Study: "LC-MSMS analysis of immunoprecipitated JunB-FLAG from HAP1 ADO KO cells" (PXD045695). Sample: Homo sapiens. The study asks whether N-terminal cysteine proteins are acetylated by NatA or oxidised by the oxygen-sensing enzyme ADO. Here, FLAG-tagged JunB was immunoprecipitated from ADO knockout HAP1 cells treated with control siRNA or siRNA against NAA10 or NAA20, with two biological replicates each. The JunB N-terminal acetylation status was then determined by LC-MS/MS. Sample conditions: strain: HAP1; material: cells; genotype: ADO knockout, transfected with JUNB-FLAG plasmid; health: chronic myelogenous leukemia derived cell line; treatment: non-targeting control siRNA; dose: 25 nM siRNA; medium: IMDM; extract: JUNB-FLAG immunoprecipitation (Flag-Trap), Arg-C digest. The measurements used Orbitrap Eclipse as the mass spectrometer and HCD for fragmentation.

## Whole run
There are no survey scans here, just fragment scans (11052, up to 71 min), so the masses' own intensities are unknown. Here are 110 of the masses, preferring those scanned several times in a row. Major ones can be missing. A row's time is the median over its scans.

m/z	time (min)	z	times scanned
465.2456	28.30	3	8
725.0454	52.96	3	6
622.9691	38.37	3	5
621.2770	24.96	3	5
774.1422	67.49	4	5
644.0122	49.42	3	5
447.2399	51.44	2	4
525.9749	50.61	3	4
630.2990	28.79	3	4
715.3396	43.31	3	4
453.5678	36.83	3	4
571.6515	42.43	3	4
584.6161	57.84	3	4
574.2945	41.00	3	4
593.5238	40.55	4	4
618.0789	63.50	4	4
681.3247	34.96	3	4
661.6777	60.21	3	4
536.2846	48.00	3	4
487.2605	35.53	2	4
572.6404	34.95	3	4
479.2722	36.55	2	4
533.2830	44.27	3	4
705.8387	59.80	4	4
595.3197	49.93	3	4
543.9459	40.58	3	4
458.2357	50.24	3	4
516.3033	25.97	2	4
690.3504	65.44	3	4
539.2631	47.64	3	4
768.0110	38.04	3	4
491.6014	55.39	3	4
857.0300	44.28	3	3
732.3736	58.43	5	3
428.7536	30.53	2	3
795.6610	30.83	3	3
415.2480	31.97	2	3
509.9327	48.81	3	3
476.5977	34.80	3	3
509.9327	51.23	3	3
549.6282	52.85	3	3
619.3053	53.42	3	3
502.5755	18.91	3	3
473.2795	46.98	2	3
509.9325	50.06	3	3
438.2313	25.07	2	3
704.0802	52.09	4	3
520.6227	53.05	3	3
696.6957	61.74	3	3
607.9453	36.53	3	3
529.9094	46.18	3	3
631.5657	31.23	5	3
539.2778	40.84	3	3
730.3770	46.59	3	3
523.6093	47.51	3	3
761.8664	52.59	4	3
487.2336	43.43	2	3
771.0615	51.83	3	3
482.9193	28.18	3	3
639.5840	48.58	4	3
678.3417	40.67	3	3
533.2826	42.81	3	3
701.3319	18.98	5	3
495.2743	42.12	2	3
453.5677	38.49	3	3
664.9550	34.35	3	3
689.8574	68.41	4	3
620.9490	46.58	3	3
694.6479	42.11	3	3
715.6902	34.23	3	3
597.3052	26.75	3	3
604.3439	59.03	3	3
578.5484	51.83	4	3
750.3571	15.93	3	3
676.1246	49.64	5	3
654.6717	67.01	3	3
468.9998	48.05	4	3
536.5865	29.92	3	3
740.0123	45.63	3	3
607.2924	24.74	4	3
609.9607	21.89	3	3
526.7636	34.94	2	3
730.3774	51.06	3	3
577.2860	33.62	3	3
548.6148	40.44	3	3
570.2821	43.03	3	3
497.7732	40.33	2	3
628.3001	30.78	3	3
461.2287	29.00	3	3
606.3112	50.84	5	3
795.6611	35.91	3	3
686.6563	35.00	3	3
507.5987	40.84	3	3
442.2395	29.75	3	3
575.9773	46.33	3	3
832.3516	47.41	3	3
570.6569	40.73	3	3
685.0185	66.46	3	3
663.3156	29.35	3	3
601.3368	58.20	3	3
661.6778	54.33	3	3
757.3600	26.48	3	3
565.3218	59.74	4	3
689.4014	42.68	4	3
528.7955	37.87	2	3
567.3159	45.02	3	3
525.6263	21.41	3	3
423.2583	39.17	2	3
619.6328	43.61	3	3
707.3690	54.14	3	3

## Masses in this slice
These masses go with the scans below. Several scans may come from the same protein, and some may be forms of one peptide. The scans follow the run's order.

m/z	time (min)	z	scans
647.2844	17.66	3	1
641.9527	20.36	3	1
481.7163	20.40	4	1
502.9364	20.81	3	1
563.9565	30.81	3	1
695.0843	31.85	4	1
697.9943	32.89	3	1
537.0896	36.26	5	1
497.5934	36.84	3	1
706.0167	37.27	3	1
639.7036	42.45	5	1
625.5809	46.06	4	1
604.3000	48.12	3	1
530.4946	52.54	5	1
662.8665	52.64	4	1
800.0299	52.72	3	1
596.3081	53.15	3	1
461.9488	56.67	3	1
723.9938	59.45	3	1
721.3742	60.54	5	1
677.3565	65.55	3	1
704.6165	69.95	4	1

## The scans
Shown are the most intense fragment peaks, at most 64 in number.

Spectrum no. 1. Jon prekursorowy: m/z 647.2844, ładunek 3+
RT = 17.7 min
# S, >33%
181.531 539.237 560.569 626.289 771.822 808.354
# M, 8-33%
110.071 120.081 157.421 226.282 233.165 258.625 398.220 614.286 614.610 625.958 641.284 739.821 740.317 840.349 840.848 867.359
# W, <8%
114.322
Putative IDs:
1. FLHQERM[+15.9949]DQC[+57.0215]ESSTR | 0.60
From: Amyloid beta precursor like protein 1 (APLP1, P51693), if the peptide is right
Ions assigned:
immonium H	110.071
immonium F	120.081
a2	233.165
b3	398.220
y13^3	560.569
precursor-18^3	641.284
y12-64^2	739.821
y12-64^2 isotope	740.317
y12^2	771.822
y13^2	840.349
y13^2 isotope	840.848
y7	867.359

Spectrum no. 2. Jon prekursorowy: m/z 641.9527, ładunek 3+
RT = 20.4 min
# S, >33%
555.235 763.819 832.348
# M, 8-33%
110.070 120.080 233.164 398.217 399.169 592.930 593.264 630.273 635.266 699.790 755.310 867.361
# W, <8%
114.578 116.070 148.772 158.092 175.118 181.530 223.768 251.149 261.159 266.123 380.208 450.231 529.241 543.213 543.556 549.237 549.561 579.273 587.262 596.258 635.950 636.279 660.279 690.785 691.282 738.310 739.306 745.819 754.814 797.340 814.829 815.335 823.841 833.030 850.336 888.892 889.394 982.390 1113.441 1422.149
Putative IDs:
1. FLHQERMDQC[+57.0215]ESSTR | 0.99
From: Amyloid beta precursor like protein 1 (APLP1, P51693)
Ions assigned:
immonium H	110.070
immonium F	120.080
y1-17	158.092
y1	175.118
a2	233.164
internal LH	251.149
b2	261.159
internal HQ	266.123
b3-18	380.208
b3	398.217
y4	450.231
b8^2	529.241
y13^3	555.235
y5	579.273
y14^3	592.930
y14^3 isotope	593.264
y10^2	635.266
precursor-18^3	635.950
precursor-17^3	636.279
y11-18^2	690.785
y11-17^2	691.282
y11^2	699.790
y6	739.306
y12-18^2	754.814
y12-17^2	755.310
y12^2	763.819
y13-17^2	823.841
y13^2	832.348
y7-17	850.336
y7	867.361
y14^2	888.892
y14^2 isotope	889.394
y8	982.390
y9	1113.441

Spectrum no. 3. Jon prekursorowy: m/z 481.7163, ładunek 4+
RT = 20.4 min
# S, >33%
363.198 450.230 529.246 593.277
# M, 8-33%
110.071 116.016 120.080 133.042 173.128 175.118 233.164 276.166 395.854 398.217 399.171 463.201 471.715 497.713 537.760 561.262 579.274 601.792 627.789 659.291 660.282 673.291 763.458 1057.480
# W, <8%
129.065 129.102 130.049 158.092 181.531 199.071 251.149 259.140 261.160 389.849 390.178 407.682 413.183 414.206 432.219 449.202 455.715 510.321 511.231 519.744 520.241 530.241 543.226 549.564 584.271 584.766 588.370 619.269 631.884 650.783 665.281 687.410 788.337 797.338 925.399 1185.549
Same neutral mass as scan 2, at another charge and at about the same time. The peaks in common include scan 2's b2, b3, b8^2, y1, y4 and y5.
Putative IDs:
1. FLHQERMDQC[+57.0215]ESSTR | 0.99
From: Amyloid beta precursor like protein 1 (APLP1, P51693)
Ions assigned:
immonium H	110.071
immonium F	120.080
immonium C(cam)	133.042
y1-17	158.092
y1	175.118
a2	233.164
internal LH	251.149
y2-17	259.140
b2	261.160
y2	276.166
y3	363.198
b9^3	395.854
b3	398.217
internal QER	414.206
y4-18	432.219
b10^3	449.202
y4	450.230
b8-18^2	520.241
b8^2	529.246
y5-18	561.262
y5	579.274
b9-18^2	584.271
b9-17^2	584.766
b9^2	593.277
b10^2	673.291
b8	1057.480
b9	1185.549

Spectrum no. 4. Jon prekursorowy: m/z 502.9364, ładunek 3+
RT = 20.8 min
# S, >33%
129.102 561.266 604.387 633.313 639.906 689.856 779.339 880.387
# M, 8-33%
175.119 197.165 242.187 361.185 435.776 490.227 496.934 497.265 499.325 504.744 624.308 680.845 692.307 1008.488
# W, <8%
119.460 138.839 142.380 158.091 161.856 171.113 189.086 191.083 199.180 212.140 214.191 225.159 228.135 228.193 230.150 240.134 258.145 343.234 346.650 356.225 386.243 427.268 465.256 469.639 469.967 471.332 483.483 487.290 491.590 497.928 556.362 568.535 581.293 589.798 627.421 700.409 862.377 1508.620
Putative IDs:
1. KISGLKTSMAEGER | 0.99
From: DNA-directed RNA polymerases I and III subunit RPAC2 (POLR1D, P0DPB6)
Ions assigned:
y1-17	158.091
internal GL	171.113
y1	175.119
internal TS	189.086
internal KT-18	212.140
a2	214.191
b2-17	225.159
internal KT	230.150
internal ISG-18	240.134
b2	242.187
internal ISG	258.145
internal LKT	343.234
b7-17^2	356.225
y3	361.185
b4	386.243
a5	471.332
y4	490.227
precursor-18^3	496.934
precursor-17^3	497.265
b5	499.325
y9^2	504.744
y5	561.266
y11^2	589.798
y12-18^2	624.308
b6	627.421
y12^2	633.313
y13-18^2	680.845
y13^2	689.856
y6	692.307
y7	779.339
y8-18	862.377
y8	880.387
y9	1008.488

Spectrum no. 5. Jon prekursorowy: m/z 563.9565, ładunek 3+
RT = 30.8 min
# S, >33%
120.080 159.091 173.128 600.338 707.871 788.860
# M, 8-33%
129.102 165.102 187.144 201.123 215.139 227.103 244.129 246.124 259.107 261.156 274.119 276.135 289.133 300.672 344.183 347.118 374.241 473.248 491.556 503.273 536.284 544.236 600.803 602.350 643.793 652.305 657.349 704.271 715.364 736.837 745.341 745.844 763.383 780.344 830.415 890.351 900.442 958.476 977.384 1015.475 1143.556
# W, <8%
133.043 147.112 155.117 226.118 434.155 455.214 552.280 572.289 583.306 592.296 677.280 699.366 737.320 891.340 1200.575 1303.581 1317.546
Putative IDs:
1. FQTIELQNDKPNSR | 0.99
From: Serine/threonine-protein phosphatase 2A regulatory subunit B'' subunit alpha (PPP2R3A, Q06190)
Ions assigned:
immonium F	120.080
b2-17	259.107
b2	276.135
internal TIE	344.183
y4	473.248
y9^2	536.284
y10-17^2	592.296
y10^2	600.803
y11^2	657.349
y12-17^2	699.366
y12^2	707.871
b6-17	715.364
y13-17^2	763.383
y7	830.415
y8	958.476

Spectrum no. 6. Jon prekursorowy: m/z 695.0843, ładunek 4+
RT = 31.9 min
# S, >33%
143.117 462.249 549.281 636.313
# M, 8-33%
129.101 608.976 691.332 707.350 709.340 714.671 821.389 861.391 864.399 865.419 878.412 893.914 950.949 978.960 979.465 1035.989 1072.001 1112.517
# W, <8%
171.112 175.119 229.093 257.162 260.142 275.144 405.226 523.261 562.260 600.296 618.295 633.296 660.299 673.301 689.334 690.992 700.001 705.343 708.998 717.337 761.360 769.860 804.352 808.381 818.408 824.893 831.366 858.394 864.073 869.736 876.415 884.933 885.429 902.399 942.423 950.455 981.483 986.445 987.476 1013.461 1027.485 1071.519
Putative IDs:
1. GINNYQKYMKPKDTSMGNASSGMVR | 0.99
From: E3 ubiquitin-protein ligase RNF113A (RNF113A, O15541)
Ions assigned:
a2	143.117
b2	171.112
y1	175.119
internal NN	229.093
a3	257.162
internal MK	260.142
y5^2	275.144
y3	405.226
y4	462.249
y5	549.281
b5	562.260
y6-18	618.295
y6	636.313
internal PKDTSM	660.299
b6-17	673.301
y7-18	689.334
b18^3	690.992
b18^3 isotope	691.332
y7	707.350
b19^3	714.671
y8-17	804.352
b7	818.408
y8	821.389
y16-17^2	824.893
y9-17	861.391
y23^3	869.736
b15-17^2	876.415
y9	878.412
b15^2	884.933
b15^2 isotope	885.429
b16^2	950.455
b16^2 isotope	950.949
b17^2	978.960
b17^2 isotope	979.465
b8	981.483
b18-17^2	1027.485
b18^2	1035.989
b19^2	1071.519
b9	1112.517

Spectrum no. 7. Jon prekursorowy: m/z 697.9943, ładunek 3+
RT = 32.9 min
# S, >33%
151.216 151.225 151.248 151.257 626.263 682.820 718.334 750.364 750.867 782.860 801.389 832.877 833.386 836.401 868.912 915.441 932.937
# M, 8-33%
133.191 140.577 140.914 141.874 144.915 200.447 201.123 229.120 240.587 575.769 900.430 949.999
Putative IDs:
1. VEQATQAIPM[+15.9949]ERWC[+57.0215]GGSR | 0.90
From: Amyloid beta precursor like protein 1 (APLP1, P51693)
Ions assigned:
a2	201.123
b2	229.120
y10^2	626.263
y11^2	682.820
y12^2	718.334
y14^2	832.877

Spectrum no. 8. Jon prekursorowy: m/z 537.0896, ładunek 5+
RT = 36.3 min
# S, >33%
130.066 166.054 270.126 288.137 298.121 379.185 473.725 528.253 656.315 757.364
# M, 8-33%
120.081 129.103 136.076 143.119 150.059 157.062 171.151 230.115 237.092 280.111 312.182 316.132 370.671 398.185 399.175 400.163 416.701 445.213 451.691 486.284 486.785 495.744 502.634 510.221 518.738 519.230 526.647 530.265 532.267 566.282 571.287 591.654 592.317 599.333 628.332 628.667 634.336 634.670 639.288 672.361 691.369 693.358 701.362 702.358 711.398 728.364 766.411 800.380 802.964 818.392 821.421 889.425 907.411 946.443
Putative IDs:
1. ESAPLKGKALGKEEIALGGGGFC[+57.0215]VHR | 0.90
From: Protein KHNYN (KHNYN, O15037)
Ions assigned:
immonium F	120.081
y2	312.182
y7^2	416.701
y8^2	445.213
y9^2	473.725
y10^2	530.265
y4	571.287
b14-17^2	711.398
b16-18^2	802.964
y8	889.425
y9	946.443

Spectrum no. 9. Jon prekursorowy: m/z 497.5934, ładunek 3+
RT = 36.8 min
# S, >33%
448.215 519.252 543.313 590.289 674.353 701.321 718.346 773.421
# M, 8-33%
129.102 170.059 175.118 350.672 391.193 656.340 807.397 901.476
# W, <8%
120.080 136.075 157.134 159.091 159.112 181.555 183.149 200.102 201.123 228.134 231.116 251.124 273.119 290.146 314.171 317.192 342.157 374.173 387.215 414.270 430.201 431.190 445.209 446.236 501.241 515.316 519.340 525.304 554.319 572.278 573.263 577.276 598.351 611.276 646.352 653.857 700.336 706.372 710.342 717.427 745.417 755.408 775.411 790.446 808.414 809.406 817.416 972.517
Putative IDs:
1. KTALEMVQAAGTDR | 0.99
From: DNA-directed RNA polymerases I and III subunit RPAC2 (POLR1D, P0DPB6)
Ions assigned:
y1	175.118
internal QA	200.102
internal VQ	228.134
internal MV	231.116
y5-18^2	251.124
y2-17	273.119
y2	290.146
internal ALE	314.171
y7-18^2	350.672
internal LEM	374.173
b7^2	387.215
y3	391.193
b4	414.270
y4-18	430.201
y4-17	431.190
internal ALEM	445.209
y4	448.215
y5-18	501.241
a5	515.316
y5	519.252
b5-18	525.304
b5	543.313
y6-18	572.278
y6-17	573.263
y6	590.289
b6-18	656.340
b6	674.353
y7-18	700.336
y7-17	701.321
y7	718.346
b7-18	755.408
b7	773.421
y8	817.416
b8	901.476
b9	972.517

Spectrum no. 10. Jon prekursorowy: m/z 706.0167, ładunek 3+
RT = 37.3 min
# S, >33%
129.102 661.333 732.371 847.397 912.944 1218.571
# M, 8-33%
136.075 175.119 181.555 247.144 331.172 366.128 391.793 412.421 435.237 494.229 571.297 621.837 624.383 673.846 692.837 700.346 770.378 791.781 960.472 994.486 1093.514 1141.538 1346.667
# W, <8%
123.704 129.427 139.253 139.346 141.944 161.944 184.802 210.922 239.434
Putative IDs:
1. KYSDYIKGSNLDAPEPYR | 0.99
From: DNA (cytosine-5)-methyltransferase 1 (DNMT1, P26358)
Ions assigned:
immonium Y	136.075
y1	175.119
y5^2	331.172
y3	435.237
b4	494.229
y5	661.333
y12^2	673.846
b12^2	692.837
precursor-17^3	700.346
y6	732.371
b6	770.378
y7	847.397
y16^2	912.944
y8	960.472
y17^2	994.486
y11	1218.571
y12	1346.667

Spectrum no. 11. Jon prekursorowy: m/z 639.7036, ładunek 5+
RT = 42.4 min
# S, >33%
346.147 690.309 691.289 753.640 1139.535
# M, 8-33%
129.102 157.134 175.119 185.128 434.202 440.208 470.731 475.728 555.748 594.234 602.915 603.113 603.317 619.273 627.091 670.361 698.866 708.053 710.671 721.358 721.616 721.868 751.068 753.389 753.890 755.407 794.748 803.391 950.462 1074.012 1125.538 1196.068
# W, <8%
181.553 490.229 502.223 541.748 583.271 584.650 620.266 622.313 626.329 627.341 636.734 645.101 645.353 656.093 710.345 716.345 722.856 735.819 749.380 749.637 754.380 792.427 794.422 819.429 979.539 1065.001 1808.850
Putative IDs:
1. RHQEAQEAC[+57.0215]SSQGLILHGSGMLLPC[+57.0215]GSDR | 0.90
From: Amyloid beta precursor like protein 1 (APLP1, P51693)
Ions assigned:
y1	175.119
y6^2	346.147
y4	434.202
b7^2	440.208
b8^2	475.728
b9^2	555.748
y5	594.234
b5	622.313
y6	691.289
b20^3	716.345
b8	950.462
b20-18^2	1065.001
b20^2	1074.012
b21^2	1139.535
b22^2	1196.068

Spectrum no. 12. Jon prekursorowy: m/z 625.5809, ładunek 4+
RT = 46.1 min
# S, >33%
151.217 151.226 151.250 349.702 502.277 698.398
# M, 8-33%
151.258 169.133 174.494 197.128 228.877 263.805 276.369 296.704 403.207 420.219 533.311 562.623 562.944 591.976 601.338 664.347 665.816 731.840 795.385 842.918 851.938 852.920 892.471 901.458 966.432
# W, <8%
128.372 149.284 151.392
Putative IDs:
1. MRSFSEVELHNMKLVPVVNNR | 0.90
From: Dystroglycan 1 (DAG1, Q14118)
Ions assigned:
internal VP-28	169.133
internal VP	197.128
y6^2	349.702
y3	403.207
y4	502.277
y5	601.338
b11^2	665.816
y6	698.398
b13^2	795.385
b14-18^2	842.918
b14^2	851.938
b15^2	901.458
b8	966.432

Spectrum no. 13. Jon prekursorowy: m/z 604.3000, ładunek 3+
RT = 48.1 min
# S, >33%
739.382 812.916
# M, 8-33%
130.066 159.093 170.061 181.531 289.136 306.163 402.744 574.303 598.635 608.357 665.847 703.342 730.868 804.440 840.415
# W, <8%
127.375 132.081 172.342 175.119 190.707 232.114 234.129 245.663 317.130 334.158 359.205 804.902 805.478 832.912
Putative IDs:
1. WFFTREQLENTPSR | 0.99
From: Cyclin-T2 (CCNT2, O60583)
Ions assigned:
immonium W	159.093
y1	175.119
a2	306.163
b2	334.158
y3	359.205
y5	574.303
precursor-17^3	598.635
y11^2	665.847
y6	703.342
y12-17^2	730.868
y12^2	739.382
y13^2	812.916

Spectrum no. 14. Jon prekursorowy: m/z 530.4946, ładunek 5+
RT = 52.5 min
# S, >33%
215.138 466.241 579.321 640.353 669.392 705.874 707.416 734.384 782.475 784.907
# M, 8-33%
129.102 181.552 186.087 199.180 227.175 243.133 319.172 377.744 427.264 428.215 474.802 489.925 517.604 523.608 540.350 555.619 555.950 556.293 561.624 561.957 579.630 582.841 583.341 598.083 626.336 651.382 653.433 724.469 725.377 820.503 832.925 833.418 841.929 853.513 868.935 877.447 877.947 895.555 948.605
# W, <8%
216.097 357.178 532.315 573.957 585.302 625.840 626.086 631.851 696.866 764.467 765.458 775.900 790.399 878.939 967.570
Putative IDs:
1. IENAKILIANTGMDTDKIKIFGSR | 0.99
From: T-complex protein 1 subunit beta (CCT2, P78371)
Ions assigned:
internal NA	186.087
internal IL-28	199.180
a2	215.138
internal NT	216.097
internal IL	227.175
b2	243.133
y3	319.172
b3	357.178
internal NAKI	427.264
b4	428.215
y4	466.241
y8^2	474.802
y13^3	489.925
y14^3	523.608
y9^2	532.315
y15^3	561.624
y15^3 isotope	561.957
y5	579.321
y10^2	582.841
y10^2 isotope	583.341
y16^3	585.302
y11^2	640.353
b6-18	651.382
b6	669.392
y12-18^2	696.866
y12^2	705.874
y6	707.416
y13-18^2	725.377
y13^2	734.384
b7-18	764.467
y14-18^2	775.900
b7	782.475
y14^2	784.907
y7	820.503
y15-18^2	832.925
y15-17^2	833.418
y15^2	841.929
y16-17^2	868.935
y16^2	877.447
y16^2 isotope	877.947
b8	895.555
y8	948.605

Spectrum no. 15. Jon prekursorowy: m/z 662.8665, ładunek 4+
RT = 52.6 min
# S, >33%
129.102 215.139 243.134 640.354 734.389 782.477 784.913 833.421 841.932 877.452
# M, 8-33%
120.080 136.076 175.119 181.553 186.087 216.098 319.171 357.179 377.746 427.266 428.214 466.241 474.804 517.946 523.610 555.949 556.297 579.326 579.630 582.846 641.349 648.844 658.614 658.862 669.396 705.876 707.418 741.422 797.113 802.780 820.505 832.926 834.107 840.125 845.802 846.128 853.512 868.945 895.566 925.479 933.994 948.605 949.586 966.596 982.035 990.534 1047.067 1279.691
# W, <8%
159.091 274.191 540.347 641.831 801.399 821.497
The same neutral mass as scan 14, in a different charge state and at about the same time. The peaks in common include that scan's y10^2, y11^2, y12^2, y13^2, y14^2, y14^3, y15^2 and y16^2.
Putative IDs:
1. IENAKILIANTGMDTDKIKIFGSR | 0.99
From: T-complex protein 1 subunit beta (CCT2, P78371)
Ions assigned:
immonium F	120.080
y1	175.119
internal NA	186.087
a2	215.139
internal NT	216.098
b2	243.134
y3	319.171
b3	357.179
internal NAKI	427.266
b4	428.214
y4	466.241
y8^2	474.804
y14^3	523.610
y5	579.326
y10^2	582.846
y11^2	640.354
precursor-17^4	658.614
precursor-17^4 isotope	658.862
b6	669.396
y12^2	705.876
y6	707.418
y13^2	734.389
b7	782.477
y14^2	784.913
y22^3	802.780
y7	820.505
y15-18^2	832.926
y15-17^2	833.421
y15^2	841.932
y23^3	845.802
y16-17^2	868.945
y16^2	877.452
b8	895.566
y17-17^2	925.479
y17^2	933.994
y8	948.605
b9	966.596
y18^2	990.534
y19^2	1047.067
y11	1279.691

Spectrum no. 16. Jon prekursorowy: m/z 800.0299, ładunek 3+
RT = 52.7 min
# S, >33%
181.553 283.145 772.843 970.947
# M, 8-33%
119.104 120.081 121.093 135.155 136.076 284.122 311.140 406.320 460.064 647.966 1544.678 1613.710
Putative IDs:
1. FYFPEGLPDTC[+57.0215]SNHEQTLSR | 0.60
From: Serine/threonine-protein phosphatase 2A regulatory subunit B'' subunit alpha (PPP2R3A, Q06190), if the peptide is right
Ions assigned:
immonium F	120.081
immonium Y	136.076
a2	283.145
internal PEG	284.122
b2	311.140
y13^2	772.843
y17^2	970.947
y13	1544.678

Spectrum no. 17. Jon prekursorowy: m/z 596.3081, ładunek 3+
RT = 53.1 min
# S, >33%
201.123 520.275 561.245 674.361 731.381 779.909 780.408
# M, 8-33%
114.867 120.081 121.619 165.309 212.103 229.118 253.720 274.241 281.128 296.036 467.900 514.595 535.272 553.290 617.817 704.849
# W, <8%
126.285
Putative IDs:
1. DLPNIEVRLSDGTMAR | 0.90
From: DNA (cytosine-5)-methyltransferase 1 (DNMT1, P26358)
Ions assigned:
a2	201.123
internal PN	212.103
b2	229.118
y14^3	520.275
y5	535.272
y11^2	617.817
y12^2	674.361
y13^2	731.381
y14^2	779.909
y14^2 isotope	780.408

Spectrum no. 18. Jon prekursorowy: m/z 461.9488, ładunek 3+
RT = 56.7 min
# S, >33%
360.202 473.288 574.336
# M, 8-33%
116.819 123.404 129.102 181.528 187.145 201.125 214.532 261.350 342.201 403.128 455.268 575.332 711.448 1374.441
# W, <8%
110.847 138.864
Putative IDs:
1. DLIKLAGVTLGQR | 0.90
From: DNA (cytosine-5)-methyltransferase 1 (DNMT1, P26358)
Ions assigned:
a2	201.125
y3	360.202
y4	473.288
y5	574.336
b7	711.448

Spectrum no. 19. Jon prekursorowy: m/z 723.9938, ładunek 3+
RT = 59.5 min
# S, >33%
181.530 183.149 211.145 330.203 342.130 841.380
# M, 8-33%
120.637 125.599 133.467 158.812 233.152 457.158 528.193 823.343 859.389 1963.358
Putative IDs:
1. ATGEGGASDLPEDPDEDAIPIT | 0.60
From: E3 ubiquitin-protein ligase RNF113A (RNF113A, O15541), if the peptide is right
Ions assigned:
y2	233.152
y3	330.203
internal PED	342.130
internal EDPD	457.158
internal PDEDA	528.193
b10-18	841.380
b10	859.389

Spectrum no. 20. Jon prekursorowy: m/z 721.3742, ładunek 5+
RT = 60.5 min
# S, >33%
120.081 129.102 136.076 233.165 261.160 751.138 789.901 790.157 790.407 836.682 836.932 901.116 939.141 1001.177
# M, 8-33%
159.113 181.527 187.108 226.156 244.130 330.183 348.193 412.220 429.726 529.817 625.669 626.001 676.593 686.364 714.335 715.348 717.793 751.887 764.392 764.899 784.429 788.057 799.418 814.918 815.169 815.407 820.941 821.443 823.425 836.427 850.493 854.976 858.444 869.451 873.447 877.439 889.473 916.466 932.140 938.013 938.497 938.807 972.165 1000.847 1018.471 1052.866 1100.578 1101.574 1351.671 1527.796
Putative IDs:
1. IFSVGVSVLPKDC[+57.0215]PDNPHIWLQLEGPKENASR | 0.90
From: Protein KHNYN (KHNYN, O15037)
Ions assigned:
immonium F	120.081
a2	233.165
internal SVG	244.130
b2	261.160
b3-18	330.183
b3	348.193
internal EGPK	412.220
y8^2	429.726
y16^3	625.669
y16^3 isotope	626.001
y6-18	686.364
y13^2	764.392
y13^2 isotope	764.899
y14^2	820.941
y14^2 isotope	821.443
y8	858.444
y15^2	889.473
y23^3	901.116
y16^2	938.013
y24^3	938.807
y24^3 isotope	939.141
y26^3	1000.847
y26^3 isotope	1001.177
b28^3	1052.866
y10	1100.578
y10 isotope	1101.574
y13	1527.796

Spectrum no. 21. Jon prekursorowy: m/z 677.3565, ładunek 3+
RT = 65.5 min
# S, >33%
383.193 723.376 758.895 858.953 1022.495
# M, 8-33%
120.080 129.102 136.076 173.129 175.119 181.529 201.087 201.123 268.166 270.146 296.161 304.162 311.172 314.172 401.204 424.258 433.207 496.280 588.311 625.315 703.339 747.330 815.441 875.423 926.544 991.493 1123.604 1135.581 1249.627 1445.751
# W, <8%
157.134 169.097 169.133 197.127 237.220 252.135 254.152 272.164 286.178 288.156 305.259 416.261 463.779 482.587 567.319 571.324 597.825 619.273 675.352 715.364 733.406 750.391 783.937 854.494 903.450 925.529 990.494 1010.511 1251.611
Putative IDs:
1. [+42.0106]-ASLSLAPVNIFKAGADEER | 0.99
From: T-complex protein 1 subunit beta (CCT2, P78371)
Ions assigned:
immonium F	120.080
internal AP	169.097
internal SL-28	173.129
y1	175.119
b2	201.087
internal SL	201.123
internal SLA-18	254.152
internal APV	268.166
internal SLS-18	270.146
internal SLA	272.164
a3	286.178
internal SLS	288.156
b3-18	296.161
y2	304.162
internal PVN	311.172
b3	314.172
b4-18	383.193
b4	401.204
internal PVNI	424.258
y3	433.207
b5-18	496.280
b6-18	567.319
internal PVNIF	571.324
y5	619.273
y11^2	625.315
y13^2	723.376
b15-17^2	733.406
y7	747.330
y14-17^2	750.391
y14^2	758.895
y15^2	815.441
y16^2	858.953
y8	875.423
y9	1022.495
y10	1135.581
y11	1249.627
y13	1445.751
Likely co-fragmented peptide: AIEKLAVEALSSLDGDLAGR, 3+, precursor 676.71. Ions: y4 416.261, y6 588.311, y7 703.339, y10 990.494

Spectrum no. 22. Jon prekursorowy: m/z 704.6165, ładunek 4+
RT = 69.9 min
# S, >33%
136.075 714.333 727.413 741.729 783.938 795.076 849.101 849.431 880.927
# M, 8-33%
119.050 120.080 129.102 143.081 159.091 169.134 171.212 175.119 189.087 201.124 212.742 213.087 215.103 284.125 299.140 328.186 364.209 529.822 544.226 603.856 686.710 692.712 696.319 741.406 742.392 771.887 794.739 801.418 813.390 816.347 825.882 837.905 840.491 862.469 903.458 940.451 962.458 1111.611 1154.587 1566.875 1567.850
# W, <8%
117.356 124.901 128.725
Putative IDs: unknown

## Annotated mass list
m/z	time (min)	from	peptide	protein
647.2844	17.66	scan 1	FLHQERM[+15.9949]DQC[+57.0215]ESSTR (uncertain)	APLP1, if the peptide is right
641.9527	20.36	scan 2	FLHQERMDQC[+57.0215]ESSTR	APLP1
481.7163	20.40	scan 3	FLHQERMDQC[+57.0215]ESSTR	APLP1
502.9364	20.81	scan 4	KISGLKTSMAEGER	POLR1D
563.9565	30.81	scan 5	FQTIELQNDKPNSR	PPP2R3A
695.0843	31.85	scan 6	GINNYQKYMKPKDTSMGNASSGMVR	RNF113A
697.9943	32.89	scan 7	VEQATQAIPM[+15.9949]ERWC[+57.0215]GGSR	APLP1
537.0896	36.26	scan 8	ESAPLKGKALGKEEIALGGGGFC[+57.0215]VHR	KHNYN
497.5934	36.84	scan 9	KTALEMVQAAGTDR	POLR1D
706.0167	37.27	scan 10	KYSDYIKGSNLDAPEPYR	DNMT1
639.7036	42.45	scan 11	RHQEAQEAC[+57.0215]SSQGLILHGSGMLLPC[+57.0215]GSDR	APLP1
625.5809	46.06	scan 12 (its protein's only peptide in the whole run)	MRSFSEVELHNMKLVPVVNNR	DAG1 (rests on one peptide)
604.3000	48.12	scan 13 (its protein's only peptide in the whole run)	WFFTREQLENTPSR	CCNT2 (rests on one peptide)
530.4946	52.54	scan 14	IENAKILIANTGMDTDKIKIFGSR	CCT2
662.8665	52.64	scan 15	IENAKILIANTGMDTDKIKIFGSR	CCT2
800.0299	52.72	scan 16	FYFPEGLPDTC[+57.0215]SNHEQTLSR (uncertain)	PPP2R3A, if the peptide is right
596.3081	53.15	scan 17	DLPNIEVRLSDGTMAR	DNMT1
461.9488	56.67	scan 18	DLIKLAGVTLGQR	DNMT1
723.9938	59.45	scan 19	ATGEGGASDLPEDPDEDAIPIT (uncertain)	RNF113A, if the peptide is right
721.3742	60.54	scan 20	IFSVGVSVLPKDC[+57.0215]PDNPHIWLQLEGPKENASR	KHNYN
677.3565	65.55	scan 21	[+42.0106]-ASLSLAPVNIFKAGADEER	CCT2
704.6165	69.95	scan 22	unknown	-

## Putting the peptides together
- Scans 2, 3, 7 and 11: 3 peptides of Amyloid beta precursor like protein 1 (APLP1, P51693). These scans cover residues 107-124 and 158-201 of its 650 residues. Scan 1 may belong here too.
- Scans 4 and 9: 2 peptides of DNA-directed RNA polymerases I and III subunit RPAC2 (POLR1D, P0DPB6). These scans cover residues 10-37 of its 133 residues.
- Scans 8 and 20: 2 peptides of Protein KHNYN (KHNYN, O15037). These scans cover residues 34-65 and 298-323 of its 678 residues.
- Scans 10, 17 and 18: 3 peptides of DNA (cytosine-5)-methyltransferase 1 (DNMT1, P26358). These scans cover residues 583-595, 975-992 and 1438-1453 of its 1616 residues.
- Scans 14, 15 and 21: 2 peptides of T-complex protein 1 subunit beta (CCT2, P78371). These scans cover residues 2-20 and 232-255 of its 535 residues.